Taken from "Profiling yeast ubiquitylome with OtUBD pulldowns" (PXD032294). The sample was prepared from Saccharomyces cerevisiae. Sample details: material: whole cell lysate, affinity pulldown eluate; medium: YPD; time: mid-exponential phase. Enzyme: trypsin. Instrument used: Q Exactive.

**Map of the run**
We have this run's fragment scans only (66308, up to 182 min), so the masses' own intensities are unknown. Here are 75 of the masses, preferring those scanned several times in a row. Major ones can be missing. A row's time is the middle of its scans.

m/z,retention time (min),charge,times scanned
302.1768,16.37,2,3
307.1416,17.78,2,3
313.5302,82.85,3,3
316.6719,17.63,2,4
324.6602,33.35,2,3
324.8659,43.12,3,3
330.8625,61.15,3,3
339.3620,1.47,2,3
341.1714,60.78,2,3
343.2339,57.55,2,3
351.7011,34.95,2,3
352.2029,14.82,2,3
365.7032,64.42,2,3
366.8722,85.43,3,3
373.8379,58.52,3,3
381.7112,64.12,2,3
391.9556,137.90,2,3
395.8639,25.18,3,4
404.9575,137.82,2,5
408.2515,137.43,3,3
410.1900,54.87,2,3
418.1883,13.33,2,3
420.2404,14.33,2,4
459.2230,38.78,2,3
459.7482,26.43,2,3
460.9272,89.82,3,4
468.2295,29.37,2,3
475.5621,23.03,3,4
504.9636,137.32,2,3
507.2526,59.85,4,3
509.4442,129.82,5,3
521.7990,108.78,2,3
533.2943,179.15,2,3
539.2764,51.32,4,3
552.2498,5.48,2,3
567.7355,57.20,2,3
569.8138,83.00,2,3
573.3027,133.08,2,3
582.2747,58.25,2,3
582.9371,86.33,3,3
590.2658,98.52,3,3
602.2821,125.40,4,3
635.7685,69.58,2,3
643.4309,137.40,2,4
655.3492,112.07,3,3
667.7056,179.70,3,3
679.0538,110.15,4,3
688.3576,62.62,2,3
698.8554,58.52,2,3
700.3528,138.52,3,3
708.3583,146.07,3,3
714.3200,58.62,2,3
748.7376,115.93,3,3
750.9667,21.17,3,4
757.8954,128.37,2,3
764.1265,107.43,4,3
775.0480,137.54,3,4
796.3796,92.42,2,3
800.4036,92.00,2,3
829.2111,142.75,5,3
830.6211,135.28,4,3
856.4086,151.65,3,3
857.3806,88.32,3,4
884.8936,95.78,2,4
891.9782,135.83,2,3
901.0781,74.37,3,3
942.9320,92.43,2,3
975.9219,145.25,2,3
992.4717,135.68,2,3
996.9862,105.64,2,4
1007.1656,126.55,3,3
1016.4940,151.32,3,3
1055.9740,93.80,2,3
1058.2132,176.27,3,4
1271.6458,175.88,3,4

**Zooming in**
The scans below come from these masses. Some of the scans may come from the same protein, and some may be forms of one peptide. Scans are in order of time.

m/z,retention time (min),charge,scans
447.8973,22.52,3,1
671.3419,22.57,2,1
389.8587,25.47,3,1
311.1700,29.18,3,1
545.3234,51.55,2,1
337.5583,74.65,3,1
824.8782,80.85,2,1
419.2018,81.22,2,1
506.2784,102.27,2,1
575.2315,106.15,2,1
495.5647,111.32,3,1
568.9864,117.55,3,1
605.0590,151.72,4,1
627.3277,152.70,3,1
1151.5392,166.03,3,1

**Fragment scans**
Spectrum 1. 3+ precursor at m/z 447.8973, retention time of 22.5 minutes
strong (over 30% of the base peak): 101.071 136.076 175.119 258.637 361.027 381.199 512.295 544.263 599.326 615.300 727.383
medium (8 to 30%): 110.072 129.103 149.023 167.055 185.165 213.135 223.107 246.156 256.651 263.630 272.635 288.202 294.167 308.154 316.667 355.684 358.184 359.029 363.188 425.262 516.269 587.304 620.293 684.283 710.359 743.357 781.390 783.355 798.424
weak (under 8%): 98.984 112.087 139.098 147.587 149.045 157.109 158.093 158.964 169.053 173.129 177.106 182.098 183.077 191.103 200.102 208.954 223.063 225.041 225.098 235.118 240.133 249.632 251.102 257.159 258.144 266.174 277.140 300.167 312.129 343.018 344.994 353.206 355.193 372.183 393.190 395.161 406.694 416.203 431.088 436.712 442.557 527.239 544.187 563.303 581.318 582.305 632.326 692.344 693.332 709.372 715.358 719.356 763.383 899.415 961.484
Annotated peaks: y1 (175.119), y2 (288.202), y3 (425.262), y3++ (213.135), y4 (512.295), y4++ (256.651), y5 (599.326), y5++ (300.167), y6 (727.383), y7 (798.424), y8 (961.484), b2 (294.167), b2++ (147.587), b3 (381.199), b3++ (191.103), b4 (544.263), b4++ (272.635), b5 (615.300), b5++ (308.154), b6 (743.357), b6++ (372.183), y1-H2O (157.109), y1-NH3 (158.093), y5-H2O (581.318), y5-NH3 (582.305), y6-H2O (709.372), y6-NH3 (710.359), y6-H2O++ (355.193), y6-NH3++ (355.684), y7-NH3 (781.390), b2-NH3 (277.140), b3-H2O (363.188), b3-H2O++ (182.098), b4-NH3 (527.239), b4-H2O++ (263.630), b7-H2O++ (406.694), b8-H2O (899.415), a2 (266.174), a3 (353.206), a4 (516.269), a5 (587.304), a6 (715.358), internal-AQ (200.102), internal-SY-CO (223.107), internal-HS (225.098), internal-SY (251.102), internal-SSH (312.129), imm(Q) (101.071), imm(H) (110.072), imm(R-NH3) (112.087), imm(Y) (136.076)
What it could be:
1. RHSYAQSSHIR (99%)

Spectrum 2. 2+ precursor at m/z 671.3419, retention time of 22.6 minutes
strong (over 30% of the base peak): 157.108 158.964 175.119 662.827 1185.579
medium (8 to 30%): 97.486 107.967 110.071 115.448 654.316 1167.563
Annotated peaks: y1 (175.119), y10 (1185.579), b10 (1167.563), y1-H2O (157.108), p-NH3++ (662.827), imm(H) (110.071)
What it could be:
1. RHSYAQSSHIR (60%)

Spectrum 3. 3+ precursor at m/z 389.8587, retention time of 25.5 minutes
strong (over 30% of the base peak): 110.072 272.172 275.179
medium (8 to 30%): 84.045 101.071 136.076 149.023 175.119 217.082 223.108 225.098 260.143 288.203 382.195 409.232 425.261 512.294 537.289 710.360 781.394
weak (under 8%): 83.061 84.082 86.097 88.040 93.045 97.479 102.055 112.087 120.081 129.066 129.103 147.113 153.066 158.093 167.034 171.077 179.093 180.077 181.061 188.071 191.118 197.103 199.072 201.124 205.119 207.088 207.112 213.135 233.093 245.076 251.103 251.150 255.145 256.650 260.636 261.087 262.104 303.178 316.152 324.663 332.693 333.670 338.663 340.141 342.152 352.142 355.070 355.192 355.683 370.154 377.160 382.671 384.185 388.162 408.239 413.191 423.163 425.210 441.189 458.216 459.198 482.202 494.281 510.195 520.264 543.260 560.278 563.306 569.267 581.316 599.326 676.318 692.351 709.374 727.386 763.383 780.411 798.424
Compared with scan 1, this peptide measures about 174.12 Da lighter. Recurring here: scan 1's y1, y2, y3, y3++, y4 and y4++.
Annotated peaks: y1 (175.119), y2 (288.203), y3 (425.261), y3++ (213.135), y4 (512.294), y4++ (256.650), y5 (581.316), y6 (709.374), y6++ (355.192), y7 (780.411), b2 (225.098), b3 (388.162), b4 (459.198), y1-NH3 (158.093), y3-NH3 (408.239), y4-H2O (494.281), y5-H2O (563.306), y6-NH3 (692.351), y7-NH3 (763.383), y7-NH3++ (382.195), b2-H2O (207.088), b3-H2O (370.154), b4-H2O (441.189), a2 (197.103), p-NH3+++ (384.185), imm(Q-NH3) (84.045), imm(L/I) (86.097), imm(Q) (101.071), imm(H) (110.072), imm(R-NH3) (112.087), imm(Y) (136.076)
What it could be:
1. HSYAQS(-h2o)SHIR (80%)
2. HSYAQSS(-h2o)HIR (5%)

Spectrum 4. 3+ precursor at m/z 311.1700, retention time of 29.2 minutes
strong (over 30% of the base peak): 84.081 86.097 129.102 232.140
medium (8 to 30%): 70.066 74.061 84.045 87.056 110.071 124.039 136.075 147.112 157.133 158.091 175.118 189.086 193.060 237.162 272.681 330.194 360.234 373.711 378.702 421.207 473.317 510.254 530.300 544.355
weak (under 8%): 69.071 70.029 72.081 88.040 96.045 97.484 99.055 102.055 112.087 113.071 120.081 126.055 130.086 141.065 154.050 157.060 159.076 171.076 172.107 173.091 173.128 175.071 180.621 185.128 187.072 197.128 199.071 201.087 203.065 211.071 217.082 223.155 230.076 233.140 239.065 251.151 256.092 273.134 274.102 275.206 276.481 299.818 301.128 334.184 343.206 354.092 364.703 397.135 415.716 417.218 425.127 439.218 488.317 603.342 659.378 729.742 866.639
Annotated peaks: y1 (175.118), y2 (232.140), y3 (360.234), y3++ (180.621), y4 (473.317), y4++ (237.162), y5 (544.355), y5++ (272.681), y6 (659.378), y6++ (330.194), y7++ (373.711), y3-NH3 (343.206), y3-NH3++ (172.107), y7-H2O++ (364.703), b3-NH3 (256.092), a1 (87.056), a2 (158.091), internal-AS-H2O (141.065), internal-AL-CO (157.133), internal-AS (159.076), internal-SD-CO (175.071), internal-AL (185.128), internal-DA (187.072), internal-SD (203.065), internal-ASD (274.102), imm(K-NH3) (84.081), imm(L/I) (86.097), imm(D) (88.040), imm(R-NH3) (112.087), y2 13C (233.140)
What it could be:
1. NASDALKGR (99%)

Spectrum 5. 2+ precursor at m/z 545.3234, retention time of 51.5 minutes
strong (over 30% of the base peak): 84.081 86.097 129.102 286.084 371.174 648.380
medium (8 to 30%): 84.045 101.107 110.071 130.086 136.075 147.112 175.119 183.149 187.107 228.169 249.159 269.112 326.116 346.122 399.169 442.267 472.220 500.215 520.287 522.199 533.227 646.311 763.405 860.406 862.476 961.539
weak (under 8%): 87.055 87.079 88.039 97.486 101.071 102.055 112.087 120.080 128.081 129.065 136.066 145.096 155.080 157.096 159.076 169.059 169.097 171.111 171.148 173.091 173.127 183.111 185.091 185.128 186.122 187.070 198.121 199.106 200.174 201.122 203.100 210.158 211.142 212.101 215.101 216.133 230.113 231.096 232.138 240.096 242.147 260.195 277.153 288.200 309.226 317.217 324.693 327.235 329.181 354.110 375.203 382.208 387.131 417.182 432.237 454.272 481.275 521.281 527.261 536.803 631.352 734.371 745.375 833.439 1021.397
Annotated peaks: y1 (147.112), y5 (648.380), y5++ (324.693), y6 (763.405), y6++ (382.208), y7 (862.476), y8 (961.539), y8++ (481.275), b2 (228.169), b3 (327.235), b4 (442.267), y1-H2O (129.102), y1-NH3 (130.086), y5-NH3 (631.352), b2-H2O (210.158), b2-NH3 (211.142), b3-H2O (309.226), a1 (101.107), a2 (200.174), p-NH3++ (536.803), imm(K-NH3) (84.081), imm(D) (88.039), imm(R-NH3) (112.087), imm(F) (120.080)
What it could be:
1. KVVDPFTRK (99%)

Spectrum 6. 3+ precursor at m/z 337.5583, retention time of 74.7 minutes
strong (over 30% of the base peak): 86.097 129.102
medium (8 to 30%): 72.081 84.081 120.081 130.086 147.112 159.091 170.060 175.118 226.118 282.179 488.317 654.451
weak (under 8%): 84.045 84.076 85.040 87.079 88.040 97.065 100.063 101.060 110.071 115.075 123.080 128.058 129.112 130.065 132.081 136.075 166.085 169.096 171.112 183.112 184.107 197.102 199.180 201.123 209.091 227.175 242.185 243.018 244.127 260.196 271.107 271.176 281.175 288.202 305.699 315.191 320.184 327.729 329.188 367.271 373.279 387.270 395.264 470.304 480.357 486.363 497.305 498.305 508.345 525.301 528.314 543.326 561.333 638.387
Annotated peaks: y1 (147.112), y2 (260.196), y3 (373.279), y4 (486.363), y6 (654.451), y6++ (327.729), b5 (525.301), b6 (638.387), y1-H2O (129.102), y1-NH3 (130.086), y2-H2O (242.185), a2 (201.123), a5 (497.305), internal-PAI (282.179), internal-PAII (395.264), internal-PAIIL (508.345), imm(K-NH3) (84.081), imm(L/I) (86.097), imm(D) (88.040)
What it could be:
1. LDKPAIILK (99%)

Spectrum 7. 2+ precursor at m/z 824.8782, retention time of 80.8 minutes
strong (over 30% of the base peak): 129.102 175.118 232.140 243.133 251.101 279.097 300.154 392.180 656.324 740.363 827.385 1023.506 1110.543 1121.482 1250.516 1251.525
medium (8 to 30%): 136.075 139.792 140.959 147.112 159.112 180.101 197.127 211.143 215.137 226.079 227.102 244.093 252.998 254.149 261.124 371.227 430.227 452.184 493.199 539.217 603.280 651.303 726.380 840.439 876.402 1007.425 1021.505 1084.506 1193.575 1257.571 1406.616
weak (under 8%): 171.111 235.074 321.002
Annotated peaks: y1 (175.118), y7 (876.402), y9 (1121.482), y10 (1250.516), y12 (1406.616), b2 (243.133), b3 (300.154), a2 (215.137), y10 13C (1251.525)
What it could be:
1. IEGVENMNEDETLR (90%)
Likely interfering peptide: DYIM(ox)SPVGNPEGPEK/2 at m/z 824.88, with y1 (147.112), b2 (279.097), b3 (392.180), y4 (430.227), b4 (539.217), y6 (656.324), y8 (827.385), y10 (1023.506), y11 (1110.543), y12 (1257.571)

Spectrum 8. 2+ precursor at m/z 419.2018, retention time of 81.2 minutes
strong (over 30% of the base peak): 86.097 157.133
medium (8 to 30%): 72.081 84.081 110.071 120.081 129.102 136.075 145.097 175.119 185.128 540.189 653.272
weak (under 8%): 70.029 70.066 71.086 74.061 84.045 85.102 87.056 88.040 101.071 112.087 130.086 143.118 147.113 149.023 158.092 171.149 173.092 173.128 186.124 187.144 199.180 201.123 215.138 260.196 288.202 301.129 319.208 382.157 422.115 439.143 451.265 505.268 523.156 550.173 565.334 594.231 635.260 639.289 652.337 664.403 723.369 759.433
Annotated peaks: y1 (175.119), y3 (439.143), y4 (540.189), y5 (653.272), b2 (185.128), y1-NH3 (158.092), y3-NH3 (422.115), y5-H2O (635.260), a2 (157.133), internal-LT-CO (187.144), internal-LT (215.138), imm(T) (74.061), imm(L/I) (86.097), imm(D) (88.040), imm(R-NH3) (112.087)
What it could be:
1. ALLTC(mmts)DR (99%)

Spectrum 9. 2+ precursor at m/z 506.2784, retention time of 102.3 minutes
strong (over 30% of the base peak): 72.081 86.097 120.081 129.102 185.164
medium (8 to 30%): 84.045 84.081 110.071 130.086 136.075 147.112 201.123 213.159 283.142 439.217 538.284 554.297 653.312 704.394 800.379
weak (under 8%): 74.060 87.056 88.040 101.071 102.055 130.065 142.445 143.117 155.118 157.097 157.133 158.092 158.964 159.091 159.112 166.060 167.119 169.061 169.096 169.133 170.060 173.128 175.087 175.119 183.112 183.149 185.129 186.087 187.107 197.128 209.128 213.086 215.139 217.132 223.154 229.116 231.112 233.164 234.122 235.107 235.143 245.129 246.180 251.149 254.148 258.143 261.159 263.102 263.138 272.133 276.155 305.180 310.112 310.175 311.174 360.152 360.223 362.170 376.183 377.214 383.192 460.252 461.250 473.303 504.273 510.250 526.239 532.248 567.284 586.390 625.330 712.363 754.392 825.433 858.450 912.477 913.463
Annotated peaks: y1 (147.112), y2 (310.175), y4 (554.297), y5 (625.330), y6 (712.363), y8 (912.477), b2 (187.107), y1-H2O (129.102), y1-NH3 (130.086), b2-H2O (169.096), a2 (159.112), internal-SL-CO (173.128), internal-SL-H2O (183.112), internal-SL (201.123), internal-PF-CO (217.132), internal-PF (245.129), imm(V) (72.081), imm(K-NH3) (84.081), imm(L/I) (86.097), imm(F) (120.081), imm(Y) (136.075)
What it could be:
1. VSLSAPFYK (99%)

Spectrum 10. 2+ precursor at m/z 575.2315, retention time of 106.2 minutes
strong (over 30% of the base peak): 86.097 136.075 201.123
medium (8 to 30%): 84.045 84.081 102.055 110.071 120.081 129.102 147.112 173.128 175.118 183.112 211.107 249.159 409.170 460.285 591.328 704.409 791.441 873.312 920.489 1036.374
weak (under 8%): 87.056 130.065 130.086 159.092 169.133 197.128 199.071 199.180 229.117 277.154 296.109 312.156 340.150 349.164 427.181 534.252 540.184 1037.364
Annotated peaks: y1 (147.112), y2 (296.109), y4 (540.184), y7 (873.312), y8 (1036.374), b2 (277.154), y1-H2O (129.102), y1-NH3 (130.086), a2 (249.159), imm(E-H2O) (84.045), imm(K-NH3) (84.081), imm(L/I) (86.097), imm(E) (102.055), imm(F) (120.081), imm(Y) (136.075)
What it could be:
1. IYGFEDEC(mmts)K (99%)
Likely interfering peptide: EVESLMTLAR/2 at m/z 574.80, with y1 (175.118), b2 (229.117), y4 (460.285), y5 (591.328), y6 (704.409), y7 (791.441), y8 (920.489)

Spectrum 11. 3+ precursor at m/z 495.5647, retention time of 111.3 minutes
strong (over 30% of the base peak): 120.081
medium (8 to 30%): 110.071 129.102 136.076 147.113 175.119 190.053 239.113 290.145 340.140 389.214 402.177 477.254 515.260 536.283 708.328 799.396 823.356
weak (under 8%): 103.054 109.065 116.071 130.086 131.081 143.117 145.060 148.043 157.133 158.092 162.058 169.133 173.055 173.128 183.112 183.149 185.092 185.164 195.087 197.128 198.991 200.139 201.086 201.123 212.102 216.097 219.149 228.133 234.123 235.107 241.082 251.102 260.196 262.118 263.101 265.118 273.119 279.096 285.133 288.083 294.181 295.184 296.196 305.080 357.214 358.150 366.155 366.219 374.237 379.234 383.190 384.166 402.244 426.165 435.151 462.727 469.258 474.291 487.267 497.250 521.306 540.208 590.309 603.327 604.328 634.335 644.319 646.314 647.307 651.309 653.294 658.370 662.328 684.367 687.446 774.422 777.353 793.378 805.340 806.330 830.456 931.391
Annotated peaks: y1 (175.119), y2 (290.145), y3 (389.214), y4 (536.283), y5 (651.309), y6 (708.328), y7 (823.356), b2 (239.113), b3 (402.177), b4 (515.260), b5 (662.328), b6 (777.353), y1-NH3 (158.092), y2-NH3 (273.119), y7-H2O (805.340), y7-NH3 (806.330), b3-H2O (384.166), b4-H2O (497.250), b5-H2O (644.319), b8-H2O (931.391), a4 (487.267), a5 (634.335), internal-N(deam)G-CO (145.060), internal-N(deam)G (173.055), internal-FN(deam)-CO (235.107), internal-FN(deam) (263.101), internal-TY (265.118), internal-N(deam)GD (288.083), internal-FN(deam)GD (435.151), imm(H) (110.071), imm(F) (120.081), imm(Y) (136.076)
What it could be:
1. HTYLFN(deam)GDFVDR (99%)

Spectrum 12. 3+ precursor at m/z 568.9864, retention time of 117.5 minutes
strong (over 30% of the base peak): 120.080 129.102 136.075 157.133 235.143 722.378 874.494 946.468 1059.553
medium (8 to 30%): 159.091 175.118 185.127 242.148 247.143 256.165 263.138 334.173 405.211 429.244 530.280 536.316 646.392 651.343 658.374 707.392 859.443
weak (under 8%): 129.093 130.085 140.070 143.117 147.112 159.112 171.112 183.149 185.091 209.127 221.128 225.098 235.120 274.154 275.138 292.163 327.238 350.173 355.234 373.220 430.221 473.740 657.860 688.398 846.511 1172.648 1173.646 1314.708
Annotated peaks: y1 (175.118), y4 (536.316), y5 (651.343), y6 (722.378), y7 (859.443), y7++ (430.221), y8 (946.468), y8++ (473.740), y9 (1059.553), y9++ (530.280), y10 (1172.648), y12 (1314.708), y12++ (657.860), y13++ (707.392), b2 (292.163), b6 (646.392), b8 (846.511), b2-H2O (274.154), b2-NH3 (275.138), b3-H2O (373.220), internal-VA-CO (143.117), internal-AI-CO (157.133), internal-VA (171.112), internal-AI (185.127), internal-SH (225.098), internal-YV-CO (235.143), internal-VAA (242.148), internal-AAI (256.165), internal-YV (263.138), internal-YVA (334.173), internal-VAAI (355.234), internal-YVAA (405.211), imm(F) (120.080), imm(Y) (136.075)
What it could be:
1. KYVAAIISHADTLFR (99%)

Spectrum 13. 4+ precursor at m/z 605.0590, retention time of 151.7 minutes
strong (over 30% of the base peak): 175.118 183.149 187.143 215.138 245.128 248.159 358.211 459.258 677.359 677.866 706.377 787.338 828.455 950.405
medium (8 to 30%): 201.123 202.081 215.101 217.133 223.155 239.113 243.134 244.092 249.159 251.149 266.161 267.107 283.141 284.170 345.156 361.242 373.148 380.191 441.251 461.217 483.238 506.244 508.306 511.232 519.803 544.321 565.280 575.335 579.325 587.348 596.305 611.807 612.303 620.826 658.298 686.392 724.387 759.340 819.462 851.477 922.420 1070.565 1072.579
Annotated peaks: y2 (284.170), y4 (544.321), y10++ (620.826), y11++ (677.359), b2 (251.149), b3 (380.191), b4 (511.232), b5 (658.298), b6 (787.338), b7 (950.405), y2-H2O (266.161), a2 (223.155), a4 (483.238), y11++ 13C (677.866)
What it could be:
1. HIEMFEYLLEANRPELFHK via the M+1 peak (99%)

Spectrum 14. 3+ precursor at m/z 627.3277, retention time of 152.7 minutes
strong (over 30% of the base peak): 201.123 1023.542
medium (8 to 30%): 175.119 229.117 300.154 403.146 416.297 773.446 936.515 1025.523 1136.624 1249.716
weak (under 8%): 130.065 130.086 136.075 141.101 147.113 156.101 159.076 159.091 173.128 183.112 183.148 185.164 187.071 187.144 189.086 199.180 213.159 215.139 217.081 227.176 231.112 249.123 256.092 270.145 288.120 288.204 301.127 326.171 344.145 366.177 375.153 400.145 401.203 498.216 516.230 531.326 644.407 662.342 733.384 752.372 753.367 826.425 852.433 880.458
Annotated peaks: y1 (175.119), y2 (288.204), y3 (416.297), y4 (531.326), y5 (644.407), y6 (773.446), y7 (936.515), y8 (1023.542), y9 (1136.624), y10 (1249.716), y14++ (826.425), b2 (229.117), b3 (344.145), a2 (201.123), internal-TG (159.076), internal-GE (187.071), internal-DT-CO (189.086), internal-LL-CO (199.180), internal-DT (217.081), internal-LL (227.176), internal-TGE (288.120), internal-GEL (300.154), internal-TGEL (401.203), internal-DTGE (403.146), imm(Y) (136.075)
What it could be:
1. DIDTGELLSYEIDKLR (99%)

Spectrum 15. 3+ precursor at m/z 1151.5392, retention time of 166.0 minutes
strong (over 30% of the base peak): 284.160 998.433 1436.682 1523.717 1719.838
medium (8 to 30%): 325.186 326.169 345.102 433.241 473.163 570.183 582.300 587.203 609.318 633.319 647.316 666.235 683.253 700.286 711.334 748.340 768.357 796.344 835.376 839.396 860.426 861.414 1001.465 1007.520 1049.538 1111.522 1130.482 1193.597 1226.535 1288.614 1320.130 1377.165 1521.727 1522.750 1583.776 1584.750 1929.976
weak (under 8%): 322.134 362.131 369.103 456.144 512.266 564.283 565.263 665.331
Annotated peaks: y6 (565.263), y11 (1130.482), y24++ (1320.130), b3 (345.102), b4 (473.163), b5 (587.203), b6 (700.286), y19-H2O++ (1001.465), b4-NH3 (456.144), b5-NH3 (570.183), b6-NH3 (683.253), b7-NH3 (796.344), b14-H2O (1584.750), internal-PDI (326.169)
What it could be:
1. NDDQNLIIETFEAVEHPDIKPM(ox)AYSN(deam)GGFGL via the M+1 peak (60%)

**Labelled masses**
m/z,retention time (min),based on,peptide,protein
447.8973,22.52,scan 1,RHSYAQSSHIR,RPS1B (or a close relative)
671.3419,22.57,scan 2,RHSYAQSSHIR (uncertain),"RPS1B (or a close relative), if the peptide is right"
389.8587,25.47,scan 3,HSYAQS(-h2o)SHIR (site uncertain),RPS1B (or a close relative)
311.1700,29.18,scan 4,NASDALKGR,RPS1B
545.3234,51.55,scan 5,KVVDPFTRK,RPS1B
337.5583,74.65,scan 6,LDKPAIILK,RGP1
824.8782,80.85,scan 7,IEGVENMNEDETLR,DCK1
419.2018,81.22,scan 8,ALLTC(mmts)DR,PPT1
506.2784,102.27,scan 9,VSLSAPFYK,RGP1
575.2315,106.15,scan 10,IYGFEDEC(mmts)K,PPT1
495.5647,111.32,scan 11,HTYLFN(deam)GDFVDR,PPT1
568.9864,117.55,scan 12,KYVAAIISHADTLFR,PPT1
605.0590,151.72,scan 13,HIEMFEYLLEANRPELFHK via the M+1 peak,DCK1
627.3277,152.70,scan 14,DIDTGELLSYEIDKLR,DCK1
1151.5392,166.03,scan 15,NDDQNLIIETFEAVEHPDIKPM(ox)AYSN(deam)GGFGL via the M+1 peak (uncertain),"PPT1, if the peptide is right"

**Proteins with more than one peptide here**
- Scans 1, 3, 4 and 5: 4 peptides of Small ribosomal subunit protein eS1B (RPS1B, P23248). These scans cover residues 19-27, 56-64 and 152-162 of its 255 residues. 2 of the peptides could also come from a close relative. Scan 2 may belong here too.
- Scans 6 and 9: 2 peptides of Guanine nucleotide exchange factor subunit RGP1 (RGP1, P16664). These scans cover residues 326-334 and 502-510 of its 663 residues.
- Scans 7, 13 and 14: 3 peptides of DOCK-like protein 1 (DCK1, Q06409). These scans cover residues 272-287, 633-646 and 1403-1421 of its 1932 residues.
- Scans 8, 10, 11 and 12: 4 peptides of Serine/threonine-protein phosphatase T (PPT1, P53043). These scans cover residues 119-125, 212-226, 271-282 and 319-327 of its 513 residues. Scan 15 may belong here too.